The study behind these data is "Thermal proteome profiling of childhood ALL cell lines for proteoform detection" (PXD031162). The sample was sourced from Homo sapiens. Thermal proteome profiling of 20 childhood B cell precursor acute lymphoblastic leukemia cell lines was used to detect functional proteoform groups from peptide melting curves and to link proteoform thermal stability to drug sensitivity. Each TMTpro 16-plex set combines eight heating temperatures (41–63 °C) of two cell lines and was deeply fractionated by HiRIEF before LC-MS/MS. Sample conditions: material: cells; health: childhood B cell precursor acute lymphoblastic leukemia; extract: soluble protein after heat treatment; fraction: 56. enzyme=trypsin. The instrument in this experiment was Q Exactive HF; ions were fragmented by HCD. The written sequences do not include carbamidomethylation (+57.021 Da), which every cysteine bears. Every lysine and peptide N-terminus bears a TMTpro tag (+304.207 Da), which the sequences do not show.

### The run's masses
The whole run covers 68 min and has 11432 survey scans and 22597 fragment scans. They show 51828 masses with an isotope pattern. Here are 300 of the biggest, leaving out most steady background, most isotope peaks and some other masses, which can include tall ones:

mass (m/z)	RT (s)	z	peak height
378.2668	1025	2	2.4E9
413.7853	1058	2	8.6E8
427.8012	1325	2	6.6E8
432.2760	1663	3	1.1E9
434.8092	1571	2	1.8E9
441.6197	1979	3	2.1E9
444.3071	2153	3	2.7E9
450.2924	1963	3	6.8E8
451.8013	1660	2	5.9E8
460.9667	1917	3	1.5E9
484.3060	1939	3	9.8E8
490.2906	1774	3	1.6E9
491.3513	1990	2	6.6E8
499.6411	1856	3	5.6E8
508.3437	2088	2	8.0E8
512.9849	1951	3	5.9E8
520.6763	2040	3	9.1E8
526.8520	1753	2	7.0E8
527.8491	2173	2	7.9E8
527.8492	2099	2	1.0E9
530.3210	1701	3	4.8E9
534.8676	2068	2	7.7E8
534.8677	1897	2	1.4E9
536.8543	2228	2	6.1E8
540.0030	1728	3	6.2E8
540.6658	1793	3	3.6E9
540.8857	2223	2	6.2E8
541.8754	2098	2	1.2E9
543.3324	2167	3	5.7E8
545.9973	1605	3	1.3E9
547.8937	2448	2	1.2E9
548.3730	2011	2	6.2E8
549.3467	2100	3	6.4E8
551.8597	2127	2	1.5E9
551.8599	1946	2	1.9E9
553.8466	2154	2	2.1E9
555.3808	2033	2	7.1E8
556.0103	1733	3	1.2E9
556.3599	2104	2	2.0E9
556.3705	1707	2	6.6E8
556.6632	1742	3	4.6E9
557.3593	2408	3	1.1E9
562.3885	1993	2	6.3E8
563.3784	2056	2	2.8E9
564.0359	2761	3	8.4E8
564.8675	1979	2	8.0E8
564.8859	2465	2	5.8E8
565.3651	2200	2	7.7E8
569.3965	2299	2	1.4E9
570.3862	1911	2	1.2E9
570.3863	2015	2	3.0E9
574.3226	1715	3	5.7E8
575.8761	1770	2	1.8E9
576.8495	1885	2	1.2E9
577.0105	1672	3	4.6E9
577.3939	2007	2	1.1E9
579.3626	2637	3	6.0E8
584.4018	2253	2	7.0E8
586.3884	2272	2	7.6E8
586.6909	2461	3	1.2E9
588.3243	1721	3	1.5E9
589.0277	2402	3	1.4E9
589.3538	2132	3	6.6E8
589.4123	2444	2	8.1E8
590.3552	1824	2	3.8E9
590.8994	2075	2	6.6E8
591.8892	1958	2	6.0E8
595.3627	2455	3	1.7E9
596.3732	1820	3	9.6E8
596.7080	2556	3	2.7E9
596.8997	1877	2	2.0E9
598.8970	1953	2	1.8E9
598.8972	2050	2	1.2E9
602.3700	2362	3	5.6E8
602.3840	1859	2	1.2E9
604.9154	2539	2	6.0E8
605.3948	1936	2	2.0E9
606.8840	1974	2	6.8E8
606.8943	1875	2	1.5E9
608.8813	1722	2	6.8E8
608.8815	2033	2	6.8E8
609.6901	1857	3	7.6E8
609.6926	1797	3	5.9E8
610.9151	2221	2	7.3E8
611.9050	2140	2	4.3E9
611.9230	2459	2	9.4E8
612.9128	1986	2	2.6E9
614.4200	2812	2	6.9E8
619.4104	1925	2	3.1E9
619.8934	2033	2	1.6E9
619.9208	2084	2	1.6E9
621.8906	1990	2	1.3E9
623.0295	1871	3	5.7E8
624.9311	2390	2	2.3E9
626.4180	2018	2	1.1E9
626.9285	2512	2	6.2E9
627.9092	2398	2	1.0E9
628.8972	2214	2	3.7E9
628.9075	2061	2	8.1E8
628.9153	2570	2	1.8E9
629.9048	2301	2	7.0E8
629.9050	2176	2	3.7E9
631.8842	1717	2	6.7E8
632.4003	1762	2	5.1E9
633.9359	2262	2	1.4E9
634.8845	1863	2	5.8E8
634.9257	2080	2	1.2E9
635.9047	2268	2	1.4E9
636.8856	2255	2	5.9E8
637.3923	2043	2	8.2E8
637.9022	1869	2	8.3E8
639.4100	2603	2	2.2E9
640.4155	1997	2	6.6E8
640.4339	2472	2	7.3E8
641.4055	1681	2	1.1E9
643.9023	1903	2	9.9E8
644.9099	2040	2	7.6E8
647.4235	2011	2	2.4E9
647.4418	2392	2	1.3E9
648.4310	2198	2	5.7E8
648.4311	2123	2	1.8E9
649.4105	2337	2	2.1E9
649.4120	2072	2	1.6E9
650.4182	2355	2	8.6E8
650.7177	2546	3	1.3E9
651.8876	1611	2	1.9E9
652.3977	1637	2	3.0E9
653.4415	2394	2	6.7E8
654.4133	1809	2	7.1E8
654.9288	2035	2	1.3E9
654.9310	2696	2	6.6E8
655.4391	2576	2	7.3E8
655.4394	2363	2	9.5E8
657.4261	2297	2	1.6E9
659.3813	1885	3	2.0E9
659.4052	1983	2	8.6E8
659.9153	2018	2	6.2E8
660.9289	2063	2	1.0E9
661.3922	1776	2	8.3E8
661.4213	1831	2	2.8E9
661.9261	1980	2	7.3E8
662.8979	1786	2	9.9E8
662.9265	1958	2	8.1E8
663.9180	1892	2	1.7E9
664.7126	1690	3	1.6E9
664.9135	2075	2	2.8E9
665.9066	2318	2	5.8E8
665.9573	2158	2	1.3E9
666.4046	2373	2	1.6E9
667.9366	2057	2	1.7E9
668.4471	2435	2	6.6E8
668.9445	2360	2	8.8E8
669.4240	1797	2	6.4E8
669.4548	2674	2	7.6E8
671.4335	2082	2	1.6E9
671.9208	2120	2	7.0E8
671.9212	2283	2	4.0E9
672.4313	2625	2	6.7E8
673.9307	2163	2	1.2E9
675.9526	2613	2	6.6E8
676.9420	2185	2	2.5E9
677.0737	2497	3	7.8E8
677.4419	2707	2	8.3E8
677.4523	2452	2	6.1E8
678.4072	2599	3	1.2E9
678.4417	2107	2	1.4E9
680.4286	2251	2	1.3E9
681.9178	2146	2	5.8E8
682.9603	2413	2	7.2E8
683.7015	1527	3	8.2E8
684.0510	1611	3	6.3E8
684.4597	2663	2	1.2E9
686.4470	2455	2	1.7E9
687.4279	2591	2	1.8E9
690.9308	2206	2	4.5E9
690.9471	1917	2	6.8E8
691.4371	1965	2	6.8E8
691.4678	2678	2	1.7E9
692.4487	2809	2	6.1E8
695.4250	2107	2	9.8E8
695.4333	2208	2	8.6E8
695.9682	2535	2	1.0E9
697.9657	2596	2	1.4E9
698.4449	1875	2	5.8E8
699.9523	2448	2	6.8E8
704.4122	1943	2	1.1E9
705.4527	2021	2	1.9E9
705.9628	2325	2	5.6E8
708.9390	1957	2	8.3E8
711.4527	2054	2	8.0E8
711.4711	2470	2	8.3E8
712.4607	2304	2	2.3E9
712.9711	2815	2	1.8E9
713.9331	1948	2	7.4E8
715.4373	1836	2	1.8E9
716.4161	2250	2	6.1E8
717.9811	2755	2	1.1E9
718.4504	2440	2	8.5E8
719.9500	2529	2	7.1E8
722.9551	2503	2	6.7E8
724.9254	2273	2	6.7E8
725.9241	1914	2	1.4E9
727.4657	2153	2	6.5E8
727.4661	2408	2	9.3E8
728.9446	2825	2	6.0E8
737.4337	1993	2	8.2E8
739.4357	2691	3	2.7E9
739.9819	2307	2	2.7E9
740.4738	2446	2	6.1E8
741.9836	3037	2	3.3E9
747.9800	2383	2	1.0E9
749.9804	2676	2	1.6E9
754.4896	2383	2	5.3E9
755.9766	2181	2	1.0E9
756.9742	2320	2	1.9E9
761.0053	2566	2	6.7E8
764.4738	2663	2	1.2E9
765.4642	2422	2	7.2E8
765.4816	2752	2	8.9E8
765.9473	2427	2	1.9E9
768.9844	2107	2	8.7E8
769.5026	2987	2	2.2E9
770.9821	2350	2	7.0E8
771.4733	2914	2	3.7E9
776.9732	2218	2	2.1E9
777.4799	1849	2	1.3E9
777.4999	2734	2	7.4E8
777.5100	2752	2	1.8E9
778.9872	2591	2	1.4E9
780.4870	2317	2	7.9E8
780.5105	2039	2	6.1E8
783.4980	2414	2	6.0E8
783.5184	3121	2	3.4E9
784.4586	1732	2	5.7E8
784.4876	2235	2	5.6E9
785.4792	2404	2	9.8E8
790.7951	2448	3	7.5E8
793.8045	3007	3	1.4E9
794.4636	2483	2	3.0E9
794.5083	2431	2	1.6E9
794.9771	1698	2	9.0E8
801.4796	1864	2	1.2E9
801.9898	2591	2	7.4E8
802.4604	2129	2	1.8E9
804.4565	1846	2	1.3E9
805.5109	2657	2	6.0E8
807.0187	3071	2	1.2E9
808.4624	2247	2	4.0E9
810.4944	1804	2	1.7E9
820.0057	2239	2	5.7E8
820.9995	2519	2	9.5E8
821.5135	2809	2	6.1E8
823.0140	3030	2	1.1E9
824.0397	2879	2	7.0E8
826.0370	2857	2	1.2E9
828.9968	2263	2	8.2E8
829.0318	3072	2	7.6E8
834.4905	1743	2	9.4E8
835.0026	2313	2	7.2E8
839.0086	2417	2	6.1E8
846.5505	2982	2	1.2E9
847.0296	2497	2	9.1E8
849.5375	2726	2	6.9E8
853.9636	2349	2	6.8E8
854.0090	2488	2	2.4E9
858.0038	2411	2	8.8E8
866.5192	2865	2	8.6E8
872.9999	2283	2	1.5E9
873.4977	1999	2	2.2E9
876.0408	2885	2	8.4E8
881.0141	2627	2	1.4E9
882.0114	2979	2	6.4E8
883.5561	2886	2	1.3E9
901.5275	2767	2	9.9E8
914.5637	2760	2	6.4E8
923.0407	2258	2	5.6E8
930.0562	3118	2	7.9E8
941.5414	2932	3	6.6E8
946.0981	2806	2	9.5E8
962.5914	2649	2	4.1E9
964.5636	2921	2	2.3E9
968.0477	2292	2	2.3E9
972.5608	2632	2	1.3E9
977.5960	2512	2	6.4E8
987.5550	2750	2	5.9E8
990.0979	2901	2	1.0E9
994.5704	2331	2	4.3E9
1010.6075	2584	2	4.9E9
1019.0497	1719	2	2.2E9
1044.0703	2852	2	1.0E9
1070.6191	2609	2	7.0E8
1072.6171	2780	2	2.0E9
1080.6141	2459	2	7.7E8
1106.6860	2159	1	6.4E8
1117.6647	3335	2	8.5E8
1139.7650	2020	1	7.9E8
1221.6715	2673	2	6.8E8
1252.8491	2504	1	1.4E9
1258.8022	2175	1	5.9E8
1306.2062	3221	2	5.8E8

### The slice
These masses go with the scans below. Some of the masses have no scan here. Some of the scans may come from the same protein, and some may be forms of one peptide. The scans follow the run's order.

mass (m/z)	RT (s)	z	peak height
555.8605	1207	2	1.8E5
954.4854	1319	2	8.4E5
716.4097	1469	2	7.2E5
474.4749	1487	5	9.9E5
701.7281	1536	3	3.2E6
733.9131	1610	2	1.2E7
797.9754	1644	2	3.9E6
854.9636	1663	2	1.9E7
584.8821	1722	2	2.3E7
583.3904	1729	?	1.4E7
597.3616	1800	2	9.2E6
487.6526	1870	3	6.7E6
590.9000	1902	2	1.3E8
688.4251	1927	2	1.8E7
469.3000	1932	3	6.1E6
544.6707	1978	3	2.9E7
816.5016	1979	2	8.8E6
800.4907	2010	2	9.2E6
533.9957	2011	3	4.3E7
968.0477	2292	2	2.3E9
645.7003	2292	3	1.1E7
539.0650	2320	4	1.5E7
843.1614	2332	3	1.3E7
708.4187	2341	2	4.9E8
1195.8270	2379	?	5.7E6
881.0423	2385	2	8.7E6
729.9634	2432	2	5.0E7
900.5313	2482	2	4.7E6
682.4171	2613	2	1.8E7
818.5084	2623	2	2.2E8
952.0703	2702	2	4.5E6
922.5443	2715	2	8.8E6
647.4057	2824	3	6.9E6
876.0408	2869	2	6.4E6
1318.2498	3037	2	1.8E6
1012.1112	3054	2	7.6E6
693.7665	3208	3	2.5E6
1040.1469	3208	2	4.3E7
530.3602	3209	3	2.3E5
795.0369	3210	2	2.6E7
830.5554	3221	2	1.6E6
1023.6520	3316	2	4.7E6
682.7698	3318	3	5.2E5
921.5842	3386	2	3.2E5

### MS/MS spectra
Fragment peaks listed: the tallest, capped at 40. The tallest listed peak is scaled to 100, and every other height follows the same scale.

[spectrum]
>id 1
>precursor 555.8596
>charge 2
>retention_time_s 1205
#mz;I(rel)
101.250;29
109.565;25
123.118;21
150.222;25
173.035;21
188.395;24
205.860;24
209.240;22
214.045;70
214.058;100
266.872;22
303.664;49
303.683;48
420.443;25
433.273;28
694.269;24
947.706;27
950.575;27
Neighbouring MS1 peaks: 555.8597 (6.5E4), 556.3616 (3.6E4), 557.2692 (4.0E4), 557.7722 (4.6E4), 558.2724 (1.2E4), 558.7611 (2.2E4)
Best hit: no reliable match

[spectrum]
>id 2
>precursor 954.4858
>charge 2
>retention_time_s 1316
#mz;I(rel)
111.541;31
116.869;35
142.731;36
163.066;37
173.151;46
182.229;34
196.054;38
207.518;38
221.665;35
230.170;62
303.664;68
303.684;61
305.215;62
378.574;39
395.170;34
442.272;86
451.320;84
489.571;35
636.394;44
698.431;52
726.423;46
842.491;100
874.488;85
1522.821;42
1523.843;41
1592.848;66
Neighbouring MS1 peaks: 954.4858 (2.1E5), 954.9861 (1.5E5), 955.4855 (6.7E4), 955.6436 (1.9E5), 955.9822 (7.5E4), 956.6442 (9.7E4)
Best hit: none found

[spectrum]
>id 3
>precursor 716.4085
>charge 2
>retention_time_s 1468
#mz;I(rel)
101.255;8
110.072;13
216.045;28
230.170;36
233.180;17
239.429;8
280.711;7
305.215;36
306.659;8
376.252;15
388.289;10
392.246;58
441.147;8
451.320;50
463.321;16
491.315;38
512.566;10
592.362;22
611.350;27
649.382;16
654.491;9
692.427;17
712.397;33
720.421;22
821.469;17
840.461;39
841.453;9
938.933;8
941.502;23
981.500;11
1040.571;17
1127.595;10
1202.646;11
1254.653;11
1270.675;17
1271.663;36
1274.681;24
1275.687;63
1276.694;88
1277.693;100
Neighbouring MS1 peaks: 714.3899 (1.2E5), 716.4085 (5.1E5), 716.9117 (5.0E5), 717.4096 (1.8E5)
Best hit: SVTGATCK
Confidence: high, 99%
Source protein: Triosephosphate isomerase (TPI1, P60174)
Fragment assignments:
305.215	intact tag
392.246	b1+
451.320	y1+
463.321	a2+
491.315	b2+
592.362	b3+
611.350	y2+
649.382	b4+
692.427	a5+
712.397	y3+
720.421	b5+
821.469	b6+
840.461	y5+
941.502	y6+
981.500	b7+
1040.571	y7+

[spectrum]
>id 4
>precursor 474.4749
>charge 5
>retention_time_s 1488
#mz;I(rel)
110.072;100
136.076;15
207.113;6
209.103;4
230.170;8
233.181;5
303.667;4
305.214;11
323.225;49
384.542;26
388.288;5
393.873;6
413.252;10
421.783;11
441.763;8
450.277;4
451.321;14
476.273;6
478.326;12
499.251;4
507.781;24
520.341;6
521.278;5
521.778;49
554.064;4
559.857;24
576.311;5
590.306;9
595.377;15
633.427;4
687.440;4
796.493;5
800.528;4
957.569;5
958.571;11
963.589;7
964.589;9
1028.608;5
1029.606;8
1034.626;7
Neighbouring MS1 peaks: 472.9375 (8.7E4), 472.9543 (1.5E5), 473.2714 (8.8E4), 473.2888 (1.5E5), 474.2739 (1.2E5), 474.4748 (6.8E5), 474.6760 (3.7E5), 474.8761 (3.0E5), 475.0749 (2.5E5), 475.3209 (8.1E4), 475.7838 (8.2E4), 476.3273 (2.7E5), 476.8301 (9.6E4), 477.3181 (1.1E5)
Best hit: no reliable match

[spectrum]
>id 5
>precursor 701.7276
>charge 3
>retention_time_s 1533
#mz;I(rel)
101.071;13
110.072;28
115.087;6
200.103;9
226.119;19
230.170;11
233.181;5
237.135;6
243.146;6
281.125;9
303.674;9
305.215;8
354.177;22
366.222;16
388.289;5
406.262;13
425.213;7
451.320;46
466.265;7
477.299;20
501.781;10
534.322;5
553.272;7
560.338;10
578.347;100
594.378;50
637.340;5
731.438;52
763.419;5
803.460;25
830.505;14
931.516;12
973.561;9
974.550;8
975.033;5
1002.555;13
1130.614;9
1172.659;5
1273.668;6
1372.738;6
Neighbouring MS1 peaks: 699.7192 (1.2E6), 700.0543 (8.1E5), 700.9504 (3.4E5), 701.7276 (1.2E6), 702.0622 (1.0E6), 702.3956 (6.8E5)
Best hit: TATPQQAQE[Methyl]VHE[Methyl]K
Confidence: fairly high, 90%
Source protein: Triosephosphate isomerase (TPI1, P60174)
Fragment assignments:
101.071	imm. Q
110.072	imm. H
200.103	internal QA
226.119	internal PQ
237.135	internal VH
281.125	internal HE[Methyl]
305.215	intact tag
354.177	internal PQQ
366.222	y3++
406.262	b1+
425.213	internal PQQA
451.320	y1+
477.299	b2+
553.272	internal PQQAQ
560.338	b3-H2O+
578.347	b3+
594.378	y2+
731.438	y3+
763.419	y10++
803.460	b5+
830.505	y4+
931.516	b6+
973.561	y5+
1002.555	b7+
1130.614	b8+
1172.659	y7+
1273.668	b9+
1372.738	b10+

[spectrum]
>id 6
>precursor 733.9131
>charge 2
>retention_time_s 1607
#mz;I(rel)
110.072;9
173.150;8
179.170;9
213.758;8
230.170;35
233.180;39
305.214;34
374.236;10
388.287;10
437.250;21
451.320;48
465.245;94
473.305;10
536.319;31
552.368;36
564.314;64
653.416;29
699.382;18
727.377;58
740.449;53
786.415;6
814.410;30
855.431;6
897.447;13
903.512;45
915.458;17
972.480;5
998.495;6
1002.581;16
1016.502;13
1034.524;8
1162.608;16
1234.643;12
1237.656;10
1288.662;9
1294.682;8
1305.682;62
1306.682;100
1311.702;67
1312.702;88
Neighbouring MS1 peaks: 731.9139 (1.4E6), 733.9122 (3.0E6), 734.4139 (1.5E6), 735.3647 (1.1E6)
Best hit: CVYSTTK
Confidence: high, 99%
Source protein: Dehydrogenase/reductase SDR family member 6 (BDH2, Q9BUT1)
Fragment assignments:
305.214	intact tag
437.250	a1+
451.320	y1+
465.245	b1+
536.319	a2+
552.368	y2+
564.314	b2+
653.416	y3+
699.382	a3+
727.377	b3+
740.449	y4+
786.415	a4+
814.410	b4+
897.447	b5-H2O+
903.512	y5+
915.458	b5+
998.495	b6-H2O+
1002.581	y6+
1016.502	b6+

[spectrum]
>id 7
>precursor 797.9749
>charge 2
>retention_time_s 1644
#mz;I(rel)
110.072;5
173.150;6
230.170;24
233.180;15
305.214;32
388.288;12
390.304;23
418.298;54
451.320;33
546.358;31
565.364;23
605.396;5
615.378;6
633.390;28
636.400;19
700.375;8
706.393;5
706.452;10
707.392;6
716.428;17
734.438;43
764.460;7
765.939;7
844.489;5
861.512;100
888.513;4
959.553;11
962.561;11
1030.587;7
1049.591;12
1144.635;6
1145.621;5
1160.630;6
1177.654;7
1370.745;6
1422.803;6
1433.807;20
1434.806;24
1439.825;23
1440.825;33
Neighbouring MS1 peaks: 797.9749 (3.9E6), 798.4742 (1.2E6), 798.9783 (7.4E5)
Best hit: LQSTPGAANK
Confidence: high, 99%
Source protein: mRNA-decapping enzyme 1B (DCP1B, Q8IZD4)
Fragment assignments:
305.214	intact tag
390.304	a1+
418.298	b1+
451.320	y1+
546.358	b2+
565.364	y2+
605.396	a3+
615.378	b3-H2O+
633.390	b3+
636.400	y3+
716.428	b4-H2O+
734.438	b4+
764.460	y5+
844.489	y6-NH3+
861.512	y6+
888.513	b6+
959.553	b7+
962.561	y7+
1030.587	b8+
1049.591	y8+
1144.635	b9+
1160.630	y9-NH3+
1177.654	y9+

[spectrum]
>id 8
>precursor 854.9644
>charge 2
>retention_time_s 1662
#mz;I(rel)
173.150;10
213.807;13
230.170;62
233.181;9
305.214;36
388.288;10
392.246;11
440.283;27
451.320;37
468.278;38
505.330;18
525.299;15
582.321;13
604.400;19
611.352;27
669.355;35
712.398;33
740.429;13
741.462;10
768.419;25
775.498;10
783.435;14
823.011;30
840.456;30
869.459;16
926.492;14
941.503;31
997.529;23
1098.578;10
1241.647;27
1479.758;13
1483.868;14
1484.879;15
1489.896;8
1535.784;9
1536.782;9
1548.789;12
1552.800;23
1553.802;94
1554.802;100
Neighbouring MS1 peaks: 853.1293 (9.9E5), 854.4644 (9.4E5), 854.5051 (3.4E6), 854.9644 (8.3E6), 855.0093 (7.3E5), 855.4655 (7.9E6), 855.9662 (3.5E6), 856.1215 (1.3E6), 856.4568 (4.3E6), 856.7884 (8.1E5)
Compared with scan 3, this peptide measures about 277.11 Da heavier. Shared peaks include that scan's y1+, y2+, y3+, y5+ and y6+. Shifted by that mass: scan 3's b1+ to 669.355 (b4+ here), b2+ to 768.419 (b5+ here), b4+ to 926.492 (b7+ here), b5+ to 997.529 (b8+ here), b6+ to 1098.578 (b9+ here).
Best hit: YGGSVTGATCK
Confidence: high, 99%
Source protein: Triosephosphate isomerase (TPI1, P60174)
Fragment assignments:
305.214	intact tag
440.283	a1+
451.320	y1+
468.278	b1+
525.299	b2+
582.321	b3+
611.352	y2+
669.355	b4+
712.398	y3+
740.429	a5+
768.419	b5+
783.435	y4+
840.456	y5+
926.492	b7+
941.503	y6+
997.529	b8+
1098.578	b9+
1241.647	y10+

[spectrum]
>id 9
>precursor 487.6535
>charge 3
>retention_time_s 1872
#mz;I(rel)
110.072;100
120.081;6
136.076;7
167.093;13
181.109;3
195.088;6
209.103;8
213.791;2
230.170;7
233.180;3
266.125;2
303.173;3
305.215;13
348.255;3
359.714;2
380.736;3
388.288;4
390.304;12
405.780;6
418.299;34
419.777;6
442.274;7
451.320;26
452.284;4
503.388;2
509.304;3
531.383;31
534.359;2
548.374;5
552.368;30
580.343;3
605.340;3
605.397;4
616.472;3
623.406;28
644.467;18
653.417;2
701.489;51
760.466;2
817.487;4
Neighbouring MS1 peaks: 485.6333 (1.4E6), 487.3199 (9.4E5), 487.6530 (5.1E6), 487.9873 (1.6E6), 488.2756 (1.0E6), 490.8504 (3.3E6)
Best hit: ILLGHATK
Confidence: high, 99%
Source protein: Histone-lysine N-methyltransferase EHMT2 (EHMT2, Q96KQ7)
Fragment assignments:
110.072	imm. H
167.093	internal GH-CO
181.109	internal HA-CO
195.088	internal GH
209.103	internal HA
266.125	internal GHA
305.215	intact tag
380.736	y4++
390.304	a1+
418.299	b1+
419.777	b5++
451.320	y1+
503.388	a2+
531.383	b2+
534.359	y2-H2O+
552.368	y2+
605.397	y3-H2O+
616.472	a3+
623.406	y3+
644.467	b3+
701.489	b4+
760.466	y4+
817.487	y5+

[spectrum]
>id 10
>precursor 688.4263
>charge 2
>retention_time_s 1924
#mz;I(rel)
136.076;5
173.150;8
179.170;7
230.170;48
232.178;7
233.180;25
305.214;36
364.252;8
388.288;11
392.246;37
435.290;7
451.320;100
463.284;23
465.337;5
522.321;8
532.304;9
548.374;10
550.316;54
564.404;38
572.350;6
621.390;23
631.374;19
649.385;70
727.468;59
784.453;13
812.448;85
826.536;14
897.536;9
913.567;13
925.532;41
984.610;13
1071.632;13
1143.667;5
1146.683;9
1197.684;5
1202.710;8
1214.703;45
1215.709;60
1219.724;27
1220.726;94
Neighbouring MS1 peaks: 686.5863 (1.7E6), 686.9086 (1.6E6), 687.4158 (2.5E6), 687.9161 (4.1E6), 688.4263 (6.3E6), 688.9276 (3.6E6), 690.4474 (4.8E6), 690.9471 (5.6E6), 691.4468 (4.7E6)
Best hit: SASVYIK
Confidence: high, 99%
Source protein: Cullin-3 (CUL3, Q13618)
Fragment assignments:
136.076	imm. Y
305.214	intact tag
364.252	a1+
392.246	b1+
435.290	a2+
451.320	y1+
463.284	b2+
522.321	a3+
532.304	b3-H2O+
550.316	b3+
564.404	y2+
621.390	a4+
631.374	b4-H2O+
649.385	b4+
727.468	y3+
784.453	a5+
812.448	b5+
826.536	y4+
897.536	a6+
913.567	y5+
925.532	b6+
984.610	y6+

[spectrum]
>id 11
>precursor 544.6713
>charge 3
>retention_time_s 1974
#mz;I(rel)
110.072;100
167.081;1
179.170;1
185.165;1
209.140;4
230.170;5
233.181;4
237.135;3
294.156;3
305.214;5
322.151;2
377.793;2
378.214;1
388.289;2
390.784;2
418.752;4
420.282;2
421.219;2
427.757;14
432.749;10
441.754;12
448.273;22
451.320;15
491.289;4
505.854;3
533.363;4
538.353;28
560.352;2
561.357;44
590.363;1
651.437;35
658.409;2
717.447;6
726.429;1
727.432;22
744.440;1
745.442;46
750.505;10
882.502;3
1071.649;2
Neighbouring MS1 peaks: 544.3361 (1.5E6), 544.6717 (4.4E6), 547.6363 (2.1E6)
Best hit: E[Methyl]IPSHVLSK
Confidence: fairly high, 90%
Source protein: Elongin-C (ELOC, Q15369)
Fragment assignments:
110.072	imm. H
209.140	internal HV-CO
237.135	internal HV
305.214	intact tag
322.151	internal PSH
420.282	a1+
421.219	internal PSHV
432.749	b5-H2O++
441.754	b5++
448.273	b1+
451.320	y1+
491.289	b6++
533.363	a2+
538.353	y2+
561.357	b2+
651.437	y3+
658.409	b3+
717.447	a4+
727.432	b4-H2O+
745.442	b4+
750.505	y4+
882.502	b5+
1071.649	y7+

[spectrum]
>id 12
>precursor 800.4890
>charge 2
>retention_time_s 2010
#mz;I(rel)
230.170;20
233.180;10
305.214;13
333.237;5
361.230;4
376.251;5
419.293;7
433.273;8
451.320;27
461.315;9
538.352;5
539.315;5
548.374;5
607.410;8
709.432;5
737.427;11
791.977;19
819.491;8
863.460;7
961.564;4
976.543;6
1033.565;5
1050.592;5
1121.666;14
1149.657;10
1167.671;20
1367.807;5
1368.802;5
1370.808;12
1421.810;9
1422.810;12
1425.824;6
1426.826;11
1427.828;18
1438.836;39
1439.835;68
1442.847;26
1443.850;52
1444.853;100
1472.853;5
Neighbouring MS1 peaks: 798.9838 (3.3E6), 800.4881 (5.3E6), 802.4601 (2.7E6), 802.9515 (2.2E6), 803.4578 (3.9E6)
Best hit: RFEE[Methyl]LGVK
Confidence: fairly high, 85%
Source protein: Lactoylglutathione lyase (GLO1, Q04760)
Fragment assignments:
305.214	intact tag
451.320	y1+
461.315	b1+
607.410	y3+
709.432	a3+
737.427	b3+
791.977	precursor-NH3++
863.460	b4-NH3+
976.543	b5-NH3+
1033.565	b6-NH3+
1050.592	b6+
1121.666	a7+
1149.657	b7+

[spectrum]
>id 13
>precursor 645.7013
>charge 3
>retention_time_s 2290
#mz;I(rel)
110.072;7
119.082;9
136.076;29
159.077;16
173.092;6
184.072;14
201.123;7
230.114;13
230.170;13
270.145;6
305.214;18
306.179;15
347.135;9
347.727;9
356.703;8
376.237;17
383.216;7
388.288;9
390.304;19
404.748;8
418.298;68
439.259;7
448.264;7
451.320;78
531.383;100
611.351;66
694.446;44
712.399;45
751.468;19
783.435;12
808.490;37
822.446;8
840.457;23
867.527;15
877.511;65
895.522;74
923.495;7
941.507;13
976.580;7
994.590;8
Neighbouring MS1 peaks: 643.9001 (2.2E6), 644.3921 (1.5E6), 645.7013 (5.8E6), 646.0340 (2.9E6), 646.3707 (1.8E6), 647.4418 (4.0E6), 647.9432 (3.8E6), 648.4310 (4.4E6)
Compared with scan 8, this peptide measures about 226.17 Da heavier. Shared peaks include that scan's y1+, y2+, y3+, y4+, y5+ and y6+. Moved by the same mass: that scan's b1+ to 694.446 (b3+ here), b2+ to 751.468 (b4+ here), b3+ to 808.490 (b5+ here), b4+ to 895.522 (b6+ here), b5+ to 994.590 (b7+ here).
Best hit: IIYGGSVTGATCK
Confidence: high, 99%
Source protein: Triosephosphate isomerase (TPI1, P60174)
Fragment assignments:
136.076	imm. Y
159.077	internal TG
173.092	internal AT
201.123	internal VT
230.114	internal TGA
305.214	intact tag
306.179	y2++
356.703	y3++
383.216	y4-H2O++
390.304	a1+
418.298	b1+
451.320	y1+
531.383	b2+
611.351	y2+
694.446	b3+
712.399	y3+
751.468	b4+
783.435	y4+
808.490	b5+
822.446	y5-H2O+
840.457	y5+
867.527	a6+
877.511	b6-H2O+
895.522	b6+
923.495	y6-H2O+
941.507	y6+
976.580	b7-H2O+
994.590	b7+

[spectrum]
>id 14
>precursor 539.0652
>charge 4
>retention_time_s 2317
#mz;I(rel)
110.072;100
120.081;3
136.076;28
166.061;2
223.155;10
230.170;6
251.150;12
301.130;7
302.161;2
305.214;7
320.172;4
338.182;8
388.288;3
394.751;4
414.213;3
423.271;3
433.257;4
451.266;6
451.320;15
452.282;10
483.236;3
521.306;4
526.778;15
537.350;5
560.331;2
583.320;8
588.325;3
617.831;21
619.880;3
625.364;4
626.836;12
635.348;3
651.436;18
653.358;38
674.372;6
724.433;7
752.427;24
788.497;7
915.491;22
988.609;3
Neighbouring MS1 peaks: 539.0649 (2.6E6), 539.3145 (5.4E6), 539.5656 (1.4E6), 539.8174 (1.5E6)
Best hit: FSNVYHLSIHISK
Confidence: high, 99%
Source protein: PITH domain-containing protein 1 (PITHD1, Q9GZP4)
Fragment assignments:
110.072	imm. H
120.081	imm. F
136.076	imm. Y
223.155	internal HL-CO
251.150	internal HL
301.130	internal YH
305.214	intact tag
320.172	internal HLS-H2O
338.182	internal HLS
394.751	y4++
414.213	internal YHL
451.266	internal HLSI
451.320	y1+
452.282	b1+
521.306	b2-H2O+
526.778	b6++
583.320	b7++
617.831	b8-H2O++
619.880	y8++
625.364	a3+
626.836	b8++
635.348	b3-H2O+
651.436	y3+
653.358	b3+
674.372	b9-H2O++
724.433	a4+
752.427	b4+
788.497	y4+
915.491	b5+
988.609	y6+

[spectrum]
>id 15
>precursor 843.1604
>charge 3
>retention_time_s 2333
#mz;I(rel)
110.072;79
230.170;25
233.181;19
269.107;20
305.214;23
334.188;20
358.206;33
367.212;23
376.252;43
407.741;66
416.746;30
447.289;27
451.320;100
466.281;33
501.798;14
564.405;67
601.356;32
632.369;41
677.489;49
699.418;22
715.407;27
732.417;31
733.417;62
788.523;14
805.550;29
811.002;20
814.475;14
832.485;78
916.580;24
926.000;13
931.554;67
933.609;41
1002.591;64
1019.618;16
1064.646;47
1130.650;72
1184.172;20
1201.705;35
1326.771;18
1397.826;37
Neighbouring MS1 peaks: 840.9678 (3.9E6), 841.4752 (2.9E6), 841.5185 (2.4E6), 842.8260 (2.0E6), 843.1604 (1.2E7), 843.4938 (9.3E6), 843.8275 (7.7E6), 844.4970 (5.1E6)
Best hit: AAGQTVVAQPVHMQQLLK
Confidence: high, 99%
Source protein: E1A-binding protein p400 (EP400, Q96L91)
Fragment assignments:
110.072	imm. H
269.107	internal HM
305.214	intact tag
334.188	internal PVH
376.252	b1+
447.289	b2+
451.320	y1+
564.405	y2+
601.356	y7++
632.369	b4+
677.489	y3+
699.418	y9++
715.407	b5-H2O+
732.417	b12++
733.417	b5+
788.523	y4-NH3+
805.550	y4+
814.475	b6-H2O+
832.485	b6+
916.580	y5-NH3+
926.000	b15++
931.554	b7+
933.609	y5+
1002.591	b8+
1064.646	y6+
1130.650	b9+
1201.705	y7+
1326.771	b11+
1397.826	y9+

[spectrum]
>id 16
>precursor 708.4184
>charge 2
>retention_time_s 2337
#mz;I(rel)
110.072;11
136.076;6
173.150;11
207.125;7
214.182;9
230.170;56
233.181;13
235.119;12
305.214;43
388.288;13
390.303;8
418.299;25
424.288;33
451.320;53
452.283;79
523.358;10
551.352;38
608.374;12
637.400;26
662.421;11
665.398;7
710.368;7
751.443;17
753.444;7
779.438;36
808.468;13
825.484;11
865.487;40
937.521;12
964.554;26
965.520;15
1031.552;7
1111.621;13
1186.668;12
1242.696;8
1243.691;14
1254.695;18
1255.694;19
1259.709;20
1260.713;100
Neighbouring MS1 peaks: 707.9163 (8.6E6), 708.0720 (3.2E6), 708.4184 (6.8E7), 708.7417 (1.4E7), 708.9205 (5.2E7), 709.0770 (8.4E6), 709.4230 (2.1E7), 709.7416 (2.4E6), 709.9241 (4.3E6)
Best hit: FVGGNWK
Confidence: high, 99%
Source protein: Triosephosphate isomerase (TPI1, P60174)
Fragment assignments:
305.214	intact tag
424.288	a1+
451.320	y1+
452.283	b1+
523.358	a2+
551.352	b2+
608.374	b3+
637.400	y2+
665.398	b4+
751.443	y3+
779.438	b5+
808.468	y4+
865.487	y5+
937.521	a6+
964.554	y6+
965.520	b6+

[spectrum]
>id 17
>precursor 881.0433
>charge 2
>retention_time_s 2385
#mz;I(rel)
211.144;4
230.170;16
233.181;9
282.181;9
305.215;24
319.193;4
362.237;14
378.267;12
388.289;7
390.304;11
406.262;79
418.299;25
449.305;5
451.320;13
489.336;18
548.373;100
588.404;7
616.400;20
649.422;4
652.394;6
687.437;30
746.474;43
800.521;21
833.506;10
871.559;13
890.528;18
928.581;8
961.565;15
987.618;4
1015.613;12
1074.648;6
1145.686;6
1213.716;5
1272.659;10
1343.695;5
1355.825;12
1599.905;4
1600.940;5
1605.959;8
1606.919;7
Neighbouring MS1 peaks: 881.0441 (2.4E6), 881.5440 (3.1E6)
Best hit: TPLALAGSPTPK
Confidence: high, 99%
Source protein: Protein Wiz (WIZ, O95785)
Fragment assignments:
211.144	internal PL
282.181	internal PLA
305.215	intact tag
378.267	a1+
406.262	b1+
451.320	y1+
548.373	y2+
588.404	a3+
616.400	b3+
649.422	y3+
687.437	b4+
746.474	y4+
800.521	b5+
833.506	y5+
871.559	b6+
890.528	y6+
928.581	b7+
961.565	y7+
987.618	a8+
1015.613	b8+
1074.648	y8+
1145.686	y9+
1213.716	b10+
1355.825	y11+

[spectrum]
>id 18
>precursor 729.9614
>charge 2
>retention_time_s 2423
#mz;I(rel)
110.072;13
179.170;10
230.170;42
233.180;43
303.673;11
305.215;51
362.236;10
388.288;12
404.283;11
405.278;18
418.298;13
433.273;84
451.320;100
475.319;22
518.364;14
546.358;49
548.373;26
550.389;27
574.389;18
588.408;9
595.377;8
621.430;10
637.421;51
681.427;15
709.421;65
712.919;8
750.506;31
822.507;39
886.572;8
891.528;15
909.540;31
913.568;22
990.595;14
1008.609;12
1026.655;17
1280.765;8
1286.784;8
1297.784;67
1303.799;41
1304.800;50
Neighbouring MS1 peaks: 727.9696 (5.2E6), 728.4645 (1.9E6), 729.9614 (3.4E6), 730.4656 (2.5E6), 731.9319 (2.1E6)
Best hit: QLYLSVK
Confidence: high, 99%
Source protein: Histone-lysine N-methyltransferase EHMT2 (EHMT2, Q96KQ7)
Fragment assignments:
305.215	intact tag
405.278	a1+
433.273	b1+
451.320	y1+
518.364	a2+
546.358	b2+
550.389	y2+
637.421	y3+
681.427	a3+
709.421	b3+
750.506	y4+
822.507	b4+
891.528	b5-H2O+
909.540	b5+
913.568	y5+
990.595	b6-H2O+
1008.609	b6+
1026.655	y6+

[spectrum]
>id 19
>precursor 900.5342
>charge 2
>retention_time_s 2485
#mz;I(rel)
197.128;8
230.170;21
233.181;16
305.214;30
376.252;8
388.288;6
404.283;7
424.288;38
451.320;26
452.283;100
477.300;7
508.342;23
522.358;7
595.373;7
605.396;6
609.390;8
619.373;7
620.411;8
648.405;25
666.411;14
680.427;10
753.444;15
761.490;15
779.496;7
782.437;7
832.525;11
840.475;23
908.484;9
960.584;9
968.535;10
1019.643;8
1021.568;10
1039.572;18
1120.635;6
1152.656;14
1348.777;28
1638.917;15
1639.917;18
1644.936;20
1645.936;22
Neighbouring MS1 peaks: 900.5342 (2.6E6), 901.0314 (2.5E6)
Best hit: FPVLAQSSGTGK
Confidence: high, 99%
Source protein: mRNA-decapping enzyme 1B (DCP1B, Q8IZD4)
Fragment assignments:
197.128	internal PV
305.214	intact tag
424.288	a1+
451.320	y1+
452.283	b1+
508.342	y2+
609.390	y3+
620.411	a3+
648.405	b3+
666.411	y4+
753.444	y5+
761.490	b4+
832.525	b5+
840.475	y6+
960.584	b6+
968.535	y7+
1021.568	y8-H2O+
1039.572	y8+
1152.656	y9+
1348.777	y11+

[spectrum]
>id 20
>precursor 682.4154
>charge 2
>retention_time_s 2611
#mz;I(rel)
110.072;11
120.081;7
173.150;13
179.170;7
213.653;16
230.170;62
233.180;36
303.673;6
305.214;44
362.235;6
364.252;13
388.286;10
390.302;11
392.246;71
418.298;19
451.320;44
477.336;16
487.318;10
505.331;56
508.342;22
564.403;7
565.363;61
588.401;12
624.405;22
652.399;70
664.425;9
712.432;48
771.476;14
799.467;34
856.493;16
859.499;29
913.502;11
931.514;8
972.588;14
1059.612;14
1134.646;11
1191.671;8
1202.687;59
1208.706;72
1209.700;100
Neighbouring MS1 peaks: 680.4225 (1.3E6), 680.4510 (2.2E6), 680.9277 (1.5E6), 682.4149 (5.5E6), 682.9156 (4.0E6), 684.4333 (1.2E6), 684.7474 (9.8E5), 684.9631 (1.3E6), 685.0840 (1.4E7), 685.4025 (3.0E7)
Best hit: SLFFGGK
Confidence: high, 99%
Source protein: tRNA endonuclease ANKZF1 (ANKZF1, Q9H8Y5)
Fragment assignments:
120.081	imm. F
305.214	intact tag
364.252	a1+
392.246	b1+
451.320	y1+
477.336	a2+
487.318	b2-H2O+
505.331	b2+
508.342	y2+
565.363	y3+
624.405	a3+
652.399	b3+
712.432	y4+
771.476	a4+
799.467	b4+
856.493	b5+
859.499	y5+
972.588	y6+

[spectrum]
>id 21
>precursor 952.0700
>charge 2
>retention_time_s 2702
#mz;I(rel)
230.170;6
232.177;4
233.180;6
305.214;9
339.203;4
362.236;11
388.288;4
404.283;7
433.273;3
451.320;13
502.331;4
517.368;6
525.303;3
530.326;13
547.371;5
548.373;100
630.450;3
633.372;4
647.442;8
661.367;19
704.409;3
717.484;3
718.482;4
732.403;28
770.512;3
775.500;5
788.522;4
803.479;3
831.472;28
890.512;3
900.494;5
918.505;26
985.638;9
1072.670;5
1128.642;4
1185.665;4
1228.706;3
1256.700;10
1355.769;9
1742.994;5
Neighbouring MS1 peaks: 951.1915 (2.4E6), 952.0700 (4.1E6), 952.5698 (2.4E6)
Best hit: GPAMAVSPLGAVPK
Confidence: high, 99%
Source protein: Peroxisomal leader peptide-processing protease (TYSND1, Q2T9J0)
Fragment assignments:
305.214	intact tag
339.203	internal PLGA
362.236	b1+
451.320	y1+
502.331	a3+
530.326	b3+
548.373	y2+
633.372	a4+
647.442	y3+
661.367	b4+
704.409	a5+
718.482	y4+
732.403	b5+
775.500	y5+
803.479	a6+
831.472	b6+
890.512	a7+
900.494	b7-H2O+
918.505	b7+
985.638	y7+
1072.670	y8+
1128.642	b9+
1185.665	b10+
1228.706	a11+
1256.700	b11+
1355.769	b12+

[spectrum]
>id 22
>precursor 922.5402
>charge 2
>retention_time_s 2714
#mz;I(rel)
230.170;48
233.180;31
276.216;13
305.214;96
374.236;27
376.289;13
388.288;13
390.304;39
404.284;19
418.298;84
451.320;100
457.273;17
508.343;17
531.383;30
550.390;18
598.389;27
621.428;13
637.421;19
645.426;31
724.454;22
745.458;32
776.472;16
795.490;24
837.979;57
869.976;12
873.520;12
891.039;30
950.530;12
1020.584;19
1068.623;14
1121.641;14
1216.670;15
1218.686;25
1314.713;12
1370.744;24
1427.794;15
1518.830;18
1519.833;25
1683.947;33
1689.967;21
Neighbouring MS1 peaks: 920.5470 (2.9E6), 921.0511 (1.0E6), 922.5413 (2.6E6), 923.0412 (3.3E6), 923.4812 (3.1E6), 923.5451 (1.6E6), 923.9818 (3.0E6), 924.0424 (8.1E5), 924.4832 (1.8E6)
Best hit: IINMSSVASSVK
Confidence: high, 99%
Source protein: Dehydrogenase/reductase SDR family member 6 (BDH2, Q9BUT1)
Fragment assignments:
305.214	intact tag
390.304	a1+
418.298	b1+
451.320	y1+
531.383	b2+
550.390	y2+
637.421	y3+
645.426	b3+
724.454	y4+
776.472	b4+
795.490	y5+
950.530	b6+
1068.623	y8+

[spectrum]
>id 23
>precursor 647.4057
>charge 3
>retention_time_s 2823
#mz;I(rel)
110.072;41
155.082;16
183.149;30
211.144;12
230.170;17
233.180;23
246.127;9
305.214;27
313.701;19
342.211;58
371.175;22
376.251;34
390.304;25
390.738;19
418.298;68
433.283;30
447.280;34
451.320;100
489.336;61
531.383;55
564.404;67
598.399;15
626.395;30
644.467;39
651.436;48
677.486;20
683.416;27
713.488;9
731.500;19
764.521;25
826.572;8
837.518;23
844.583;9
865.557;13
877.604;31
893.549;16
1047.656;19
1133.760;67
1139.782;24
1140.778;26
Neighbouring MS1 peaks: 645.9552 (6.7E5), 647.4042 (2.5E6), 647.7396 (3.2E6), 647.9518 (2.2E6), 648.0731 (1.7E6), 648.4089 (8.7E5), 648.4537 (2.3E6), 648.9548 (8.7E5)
Best hit: ALHGPLPLCLLK
Confidence: high, 99%
Source protein: Macrophage immunometabolism regulator (MACIR, Q96GV9)
Fragment assignments:
110.072	imm. H
155.082	internal GP
183.149	internal PL-CO
211.144	internal PL
305.214	intact tag
313.701	b3++
342.211	b4++
371.175	internal PLC
376.251	b1+
390.738	b5++
447.280	b6++
451.320	y1+
489.336	b2+
564.404	y2+
598.399	a3+
626.395	b3+
677.486	y3+
683.416	b4+
837.518	y4+
865.557	a6+
893.549	b6+
1047.656	y6+

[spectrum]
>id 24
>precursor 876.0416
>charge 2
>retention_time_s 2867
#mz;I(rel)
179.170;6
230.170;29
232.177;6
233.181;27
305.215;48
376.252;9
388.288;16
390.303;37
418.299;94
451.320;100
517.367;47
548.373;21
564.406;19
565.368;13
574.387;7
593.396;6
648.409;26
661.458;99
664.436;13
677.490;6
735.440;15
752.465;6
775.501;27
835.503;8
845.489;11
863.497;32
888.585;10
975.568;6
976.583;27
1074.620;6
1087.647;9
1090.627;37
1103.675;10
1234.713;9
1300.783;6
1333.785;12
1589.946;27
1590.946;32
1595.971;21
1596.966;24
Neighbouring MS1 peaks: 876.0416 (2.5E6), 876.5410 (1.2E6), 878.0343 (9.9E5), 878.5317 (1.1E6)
Best hit: IVMSQLNPLK
Confidence: high, 99%
Source protein: RNA polymerase I-specific transcription initiation factor RRN3 (RRN3, Q9NYV6) (or a close relative)
Fragment assignments:
305.215	intact tag
390.303	a1+
418.299	b1+
451.320	y1+
517.367	b2+
564.406	y2+
648.409	b3+
661.458	y3+
735.440	b4+
775.501	y4+
835.503	a5+
845.489	b5-H2O+
863.497	b5+
888.585	y5+
976.583	b6+
1090.627	b7+
1103.675	y7+
1234.713	y8+
1333.785	y9+

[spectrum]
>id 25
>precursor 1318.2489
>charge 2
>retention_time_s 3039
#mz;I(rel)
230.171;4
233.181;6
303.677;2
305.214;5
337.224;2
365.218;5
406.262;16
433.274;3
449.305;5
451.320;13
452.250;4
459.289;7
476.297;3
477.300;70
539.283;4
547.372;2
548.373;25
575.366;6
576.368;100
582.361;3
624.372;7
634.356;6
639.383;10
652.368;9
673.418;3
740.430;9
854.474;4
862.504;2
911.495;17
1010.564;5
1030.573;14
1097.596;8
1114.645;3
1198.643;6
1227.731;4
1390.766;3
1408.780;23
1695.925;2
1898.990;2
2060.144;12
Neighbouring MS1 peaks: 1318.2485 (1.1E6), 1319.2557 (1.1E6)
Best hit: TAVPPGLSSLPLTSVGNTGMK
Confidence: high, 99%
Source protein: E1A-binding protein p400 (EP400, Q96L91) (or a close relative)
Fragment assignments:
305.214	intact tag
365.218	internal AVPP
406.262	b1+
449.305	a2+
451.320	y1+
452.250	internal PPGLS
459.289	b2-H2O+
477.300	b2+
539.283	internal PPGLSS
548.373	a3+
576.368	b3+
582.361	y2+
639.383	y3+
673.418	b4+
740.430	y4+
854.474	y5+
911.495	y6+
1010.564	y7+
1030.573	y18++
1097.596	y8+
1114.645	b9+
1198.643	y9+
1227.731	b10+
1390.766	y11-H2O+
1408.780	y11+
1695.925	y14+
2060.144	y18+

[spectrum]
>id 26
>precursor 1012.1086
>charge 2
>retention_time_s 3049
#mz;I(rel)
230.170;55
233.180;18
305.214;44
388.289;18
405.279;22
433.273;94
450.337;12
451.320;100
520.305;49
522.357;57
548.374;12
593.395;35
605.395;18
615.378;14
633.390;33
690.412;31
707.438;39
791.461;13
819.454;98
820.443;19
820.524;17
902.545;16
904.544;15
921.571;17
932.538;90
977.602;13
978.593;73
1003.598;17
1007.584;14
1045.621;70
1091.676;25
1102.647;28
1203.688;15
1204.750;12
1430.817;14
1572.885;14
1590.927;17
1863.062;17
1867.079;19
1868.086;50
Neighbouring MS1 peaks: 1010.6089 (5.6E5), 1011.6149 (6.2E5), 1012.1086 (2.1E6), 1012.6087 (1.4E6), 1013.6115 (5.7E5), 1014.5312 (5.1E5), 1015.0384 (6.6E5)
Best hit: QSLGELIGTLNAAK
Confidence: high, 99%
Source protein: Triosephosphate isomerase (TPI1, P60174)
Fragment assignments:
305.214	intact tag
405.279	a1+
433.273	b1+
451.320	y1+
520.305	b2+
522.357	y2+
593.395	y3+
605.395	a3+
615.378	b3-H2O+
633.390	b3+
690.412	b4+
707.438	y4+
791.461	a5+
819.454	b5+
820.524	y5+
904.544	y6-NH3+
921.571	y6+
932.538	b6+
978.593	y7+
1003.598	precursor-NH3++
1045.621	b7+
1091.676	y8+
1102.647	b8+
1203.688	b9+
1204.750	y9+
1430.817	b11+
1572.885	b13+
1590.927	y13+

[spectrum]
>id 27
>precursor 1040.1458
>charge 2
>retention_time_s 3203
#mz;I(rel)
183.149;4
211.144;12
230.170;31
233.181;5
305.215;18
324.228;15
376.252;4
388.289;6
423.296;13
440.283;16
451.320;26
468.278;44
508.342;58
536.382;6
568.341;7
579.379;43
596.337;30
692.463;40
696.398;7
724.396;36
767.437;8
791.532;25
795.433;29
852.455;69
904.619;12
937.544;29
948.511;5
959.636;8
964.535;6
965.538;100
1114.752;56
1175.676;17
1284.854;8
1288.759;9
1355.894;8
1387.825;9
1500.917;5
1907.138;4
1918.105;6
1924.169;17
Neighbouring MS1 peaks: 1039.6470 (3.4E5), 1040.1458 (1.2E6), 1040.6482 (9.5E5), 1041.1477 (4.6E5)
Best hit: YQQAGLPLIVLAGK
Confidence: high, 99%
Source protein: Cytoplasmic aconitate hydratase (ACO1, P21399)
Fragment assignments:
183.149	internal LP-CO
211.144	internal LP
305.215	intact tag
324.228	internal LPL
423.296	internal PLIV
440.283	a1+
451.320	y1+
468.278	b1+
508.342	y2+
536.382	internal PLIVL
568.341	a2+
579.379	y3+
596.337	b2+
692.463	y4+
696.398	a3+
724.396	b3+
767.437	a4+
791.532	y5+
795.433	b4+
852.455	b5+
904.619	y6+
937.544	a6+
948.511	b6-NH3+
965.538	b6+
1114.752	y8+
1175.676	b8+
1284.854	y10+
1288.759	b9+
1355.894	y11+
1387.825	b10+
1500.917	b11+

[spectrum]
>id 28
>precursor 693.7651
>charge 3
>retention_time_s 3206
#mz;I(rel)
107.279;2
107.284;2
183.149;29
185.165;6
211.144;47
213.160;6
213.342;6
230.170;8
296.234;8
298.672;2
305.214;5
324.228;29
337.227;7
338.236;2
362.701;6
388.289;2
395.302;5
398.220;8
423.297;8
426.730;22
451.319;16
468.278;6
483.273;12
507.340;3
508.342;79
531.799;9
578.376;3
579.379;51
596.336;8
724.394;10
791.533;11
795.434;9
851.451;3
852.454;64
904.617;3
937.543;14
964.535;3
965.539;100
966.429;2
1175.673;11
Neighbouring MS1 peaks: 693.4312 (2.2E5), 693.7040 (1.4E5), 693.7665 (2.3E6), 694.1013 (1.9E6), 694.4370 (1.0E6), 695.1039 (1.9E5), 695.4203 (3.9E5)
Same neutral mass as scan 27, at another charge and at about the same time. The peaks in common include that scan's b5+, b6+, b8+, y1+, y2+, y3+, y5+ and y6+.
Best hit: YQQAGLPLIVLAGK
Confidence: high, 99%
Source protein: Cytoplasmic aconitate hydratase (ACO1, P21399)
Fragment assignments:
183.149	internal LP-CO
185.165	internal IV-CO
211.144	internal LP
213.160	internal IV
305.214	intact tag
324.228	internal LPL
423.297	internal PLIV
451.319	y1+
468.278	b1+
508.342	y2+
579.379	y3+
596.336	b2+
724.394	b3+
791.533	y5+
795.434	b4+
852.454	b5+
904.617	y6+
937.543	a6+
965.539	b6+
1175.673	b8+

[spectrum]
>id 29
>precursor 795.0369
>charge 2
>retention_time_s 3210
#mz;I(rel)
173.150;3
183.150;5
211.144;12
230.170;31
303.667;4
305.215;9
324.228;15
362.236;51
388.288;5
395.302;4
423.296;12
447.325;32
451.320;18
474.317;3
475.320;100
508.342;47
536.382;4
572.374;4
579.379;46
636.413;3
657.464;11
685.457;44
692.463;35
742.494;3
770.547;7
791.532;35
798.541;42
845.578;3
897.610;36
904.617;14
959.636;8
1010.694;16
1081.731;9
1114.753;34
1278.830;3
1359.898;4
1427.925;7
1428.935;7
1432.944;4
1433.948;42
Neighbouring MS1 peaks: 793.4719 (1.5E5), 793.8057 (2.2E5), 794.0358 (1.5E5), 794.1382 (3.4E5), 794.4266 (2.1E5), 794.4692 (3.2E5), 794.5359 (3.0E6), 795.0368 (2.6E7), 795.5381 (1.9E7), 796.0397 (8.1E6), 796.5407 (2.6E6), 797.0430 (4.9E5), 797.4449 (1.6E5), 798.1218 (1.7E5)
Compared with scan 28, this peptide measures about 490.21 Da lighter. Recurring here: that scan's y1+, y2+, y3+, y5+ and y6+. Shifted by that mass: scan 28's b5+ to 362.236 (b1+ here), b6+ to 475.320 (b2+ here), b8+ to 685.457 (b4+ here).
Best hit: GLPLIVLAGK
Confidence: high, 99%
Source protein: Cytoplasmic aconitate hydratase (ACO1, P21399)
Fragment assignments:
183.150	internal LP-CO
211.144	internal LP
305.215	intact tag
324.228	internal LPL
362.236	b1+
423.296	internal PLIV
447.325	a2+
451.320	y1+
475.320	b2+
508.342	y2+
536.382	internal PLIVL
572.374	b3+
579.379	y3+
657.464	a4+
685.457	b4+
692.463	y4+
770.547	a5+
791.532	y5+
798.541	b5+
897.610	b6+
904.617	y6+
1010.694	b7+
1081.731	b8+
1114.753	y8+

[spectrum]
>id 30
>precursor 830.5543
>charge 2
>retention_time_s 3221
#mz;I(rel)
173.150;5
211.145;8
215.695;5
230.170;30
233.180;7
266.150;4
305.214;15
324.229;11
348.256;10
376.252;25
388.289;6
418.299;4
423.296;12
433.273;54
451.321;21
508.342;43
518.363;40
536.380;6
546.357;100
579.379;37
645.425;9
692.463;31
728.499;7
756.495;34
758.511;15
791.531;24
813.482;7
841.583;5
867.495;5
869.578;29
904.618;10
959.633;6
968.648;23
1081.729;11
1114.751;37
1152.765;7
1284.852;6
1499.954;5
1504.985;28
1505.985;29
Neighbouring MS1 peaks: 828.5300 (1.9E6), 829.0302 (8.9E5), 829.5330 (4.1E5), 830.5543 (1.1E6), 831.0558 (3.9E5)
Relative to scan 29, the neutral mass is about 71.03 Da heavier. The peaks in common include that scan's y1+, y2+, y3+, y4+, y5+, y6+ and y8+. Shifted by that mass: that scan's b1+ to 433.273 (b2+ here), b2+ to 546.357 (b3+ here), b4+ to 756.495 (b5+ here), b5+ to 869.578 (b6+ here), b6+ to 968.648 (b7+ here).
Best hit: AGLPLIVLAGK
Confidence: high, 99%
Source protein: Cytoplasmic aconitate hydratase (ACO1, P21399)
Fragment assignments:
211.145	internal LP
305.214	intact tag
324.229	internal LPL
348.256	a1+
376.252	b1+
423.296	internal PLIV
433.273	b2+
451.321	y1+
508.342	y2+
518.363	a3+
536.380	internal PLIVL
546.357	b3+
579.379	y3+
692.463	y4+
728.499	a5+
756.495	b5+
791.531	y5+
841.583	a6+
869.578	b6+
904.618	y6+
968.648	b7+
1081.729	b8+
1114.751	y8+
1152.765	b9+
1284.852	y10+

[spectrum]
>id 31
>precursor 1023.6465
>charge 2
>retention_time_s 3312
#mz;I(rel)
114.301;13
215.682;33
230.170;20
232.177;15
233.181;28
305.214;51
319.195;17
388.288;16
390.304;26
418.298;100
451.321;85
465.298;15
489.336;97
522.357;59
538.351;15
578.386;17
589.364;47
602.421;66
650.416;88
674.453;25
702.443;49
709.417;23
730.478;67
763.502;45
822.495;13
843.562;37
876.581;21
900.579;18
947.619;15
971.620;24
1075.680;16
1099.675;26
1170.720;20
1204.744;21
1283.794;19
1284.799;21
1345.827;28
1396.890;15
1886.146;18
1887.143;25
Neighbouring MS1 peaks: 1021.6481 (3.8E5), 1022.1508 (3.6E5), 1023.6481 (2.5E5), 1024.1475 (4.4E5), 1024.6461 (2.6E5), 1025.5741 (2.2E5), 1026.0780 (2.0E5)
Best hit: LAIQLGAQALLGAAK
Confidence: high, 99%
Source protein: Pyrroline-5-carboxylate reductase 2 (PYCR2, Q96C36)
Fragment assignments:
305.214	intact tag
390.304	a1+
418.298	b1+
451.321	y1+
489.336	b2+
522.357	y2+
538.351	y8++
602.421	b3+
650.416	y4+
730.478	b4+
763.502	y5+
843.562	b5+
876.581	y6+
900.579	b6+
947.619	y7+
971.620	b7+
1075.680	y8+
1099.675	b8+
1170.720	b9+
1283.794	b10+
1284.799	b10+ 13C
1396.890	b11+

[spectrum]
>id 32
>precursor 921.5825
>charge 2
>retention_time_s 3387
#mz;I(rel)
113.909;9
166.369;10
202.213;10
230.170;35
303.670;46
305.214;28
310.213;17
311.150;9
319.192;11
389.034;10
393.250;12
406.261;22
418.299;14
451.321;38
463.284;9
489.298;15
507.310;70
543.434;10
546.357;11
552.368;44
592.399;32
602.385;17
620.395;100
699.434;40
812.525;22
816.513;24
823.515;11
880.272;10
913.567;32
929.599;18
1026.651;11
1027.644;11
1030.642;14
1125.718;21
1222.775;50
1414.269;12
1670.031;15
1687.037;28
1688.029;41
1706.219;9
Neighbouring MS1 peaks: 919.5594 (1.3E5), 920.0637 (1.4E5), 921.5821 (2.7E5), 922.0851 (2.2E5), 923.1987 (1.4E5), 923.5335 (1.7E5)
Best hit: TTLPVLTLFTK
Confidence: high, 99%
Source protein: Glutaredoxin-like protein C5orf63 (C5orf63, A6NC05)
Fragment assignments:
305.214	intact tag
310.213	internal LPV
406.261	b1+
451.321	y1+
489.298	b2-H2O+
507.310	b2+
552.368	y2+
592.399	a3+
602.385	b3-H2O+
620.395	b3+
699.434	y3+
812.525	y4+
816.513	b5+
913.567	y5+
929.599	b6+
1026.651	y6+
1030.642	b7+
1125.718	y7+
1222.775	y8+

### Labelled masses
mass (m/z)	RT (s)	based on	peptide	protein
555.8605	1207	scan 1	not assigned	-
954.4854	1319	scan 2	not assigned	-
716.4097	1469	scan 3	SVTGATCK	TPI1
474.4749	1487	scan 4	not assigned	-
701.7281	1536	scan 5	TATPQQAQE[Methyl]VHE[Methyl]K	TPI1
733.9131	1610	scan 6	CVYSTTK	BDH2
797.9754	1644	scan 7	LQSTPGAANK	DCP1B
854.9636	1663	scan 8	YGGSVTGATCK	TPI1
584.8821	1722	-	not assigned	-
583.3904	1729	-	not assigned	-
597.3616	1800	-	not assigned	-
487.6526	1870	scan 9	ILLGHATK	EHMT2
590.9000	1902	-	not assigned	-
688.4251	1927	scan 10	SASVYIK	CUL3
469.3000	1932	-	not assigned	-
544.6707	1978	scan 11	E[Methyl]IPSHVLSK	ELOC
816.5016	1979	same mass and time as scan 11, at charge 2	E[Methyl]IPSHVLSK	ELOC
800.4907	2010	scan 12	RFEE[Methyl]LGVK	GLO1
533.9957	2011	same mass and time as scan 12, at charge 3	RFEE[Methyl]LGVK	GLO1
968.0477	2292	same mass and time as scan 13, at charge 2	IIYGGSVTGATCK	TPI1
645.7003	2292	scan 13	IIYGGSVTGATCK	TPI1
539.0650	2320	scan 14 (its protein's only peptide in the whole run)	FSNVYHLSIHISK	PITHD1 (rests on one peptide)
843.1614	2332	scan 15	AAGQTVVAQPVHMQQLLK	EP400
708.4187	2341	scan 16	FVGGNWK	TPI1
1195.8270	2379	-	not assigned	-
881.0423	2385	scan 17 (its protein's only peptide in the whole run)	TPLALAGSPTPK	WIZ (rests on one peptide)
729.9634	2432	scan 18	QLYLSVK	EHMT2
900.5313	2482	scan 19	FPVLAQSSGTGK	DCP1B
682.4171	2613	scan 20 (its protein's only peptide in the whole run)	SLFFGGK	ANKZF1 (rests on one peptide)
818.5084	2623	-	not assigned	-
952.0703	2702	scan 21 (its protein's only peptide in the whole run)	GPAMAVSPLGAVPK	TYSND1 (rests on one peptide)
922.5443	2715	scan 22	IINMSSVASSVK	BDH2
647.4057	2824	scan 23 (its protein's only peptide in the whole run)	ALHGPLPLCLLK	MACIR (rests on one peptide)
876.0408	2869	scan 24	IVMSQLNPLK	RRN3 (or a close relative)
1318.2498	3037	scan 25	TAVPPGLSSLPLTSVGNTGMK	EP400 (or a close relative)
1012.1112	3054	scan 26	QSLGELIGTLNAAK	TPI1
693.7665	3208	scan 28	YQQAGLPLIVLAGK	ACO1
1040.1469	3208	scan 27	YQQAGLPLIVLAGK	ACO1
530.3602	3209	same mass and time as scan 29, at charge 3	GLPLIVLAGK	ACO1
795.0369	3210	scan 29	GLPLIVLAGK	ACO1
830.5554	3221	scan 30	AGLPLIVLAGK	ACO1
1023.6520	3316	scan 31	LAIQLGAQALLGAAK	PYCR2
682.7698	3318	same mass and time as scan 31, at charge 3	LAIQLGAQALLGAAK	PYCR2
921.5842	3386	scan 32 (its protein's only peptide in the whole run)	TTLPVLTLFTK	C5orf63 (rests on one peptide)

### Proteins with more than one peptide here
- Scans 3, 5, 8, 13, 16 and 26: 6 peptides of Triosephosphate isomerase (TPI1, P60174). These scans cover residues 8-14, 20-33, 176-188 and 207-219 of its 249 residues.
- Scans 6 and 22: 2 peptides of Dehydrogenase/reductase SDR family member 6 (BDH2, Q9BUT1). These scans cover residues 128-139 and 145-151 of its 245 residues.
- Scans 7 and 19: 2 peptides of mRNA-decapping enzyme 1B (DCP1B, Q8IZD4). These scans cover residues 359-368 and 477-488 of its 617 residues.
- Scans 9 and 18: 2 peptides of Histone-lysine N-methyltransferase EHMT2 (EHMT2, Q96KQ7). These scans cover residues 107-114 and 653-659 of its 1210 residues.
- Scans 15 and 25: 2 peptides of E1A-binding protein p400 (EP400, Q96L91). These scans cover residues 325-345 and 2951-2968 of its 3159 residues. 1 of the peptides could also come from a close relative.
- Scans 27, 28, 29 and 30: 3 peptides of Cytoplasmic aconitate hydratase (ACO1, P21399). These scans cover residues 759-772 of its 889 residues.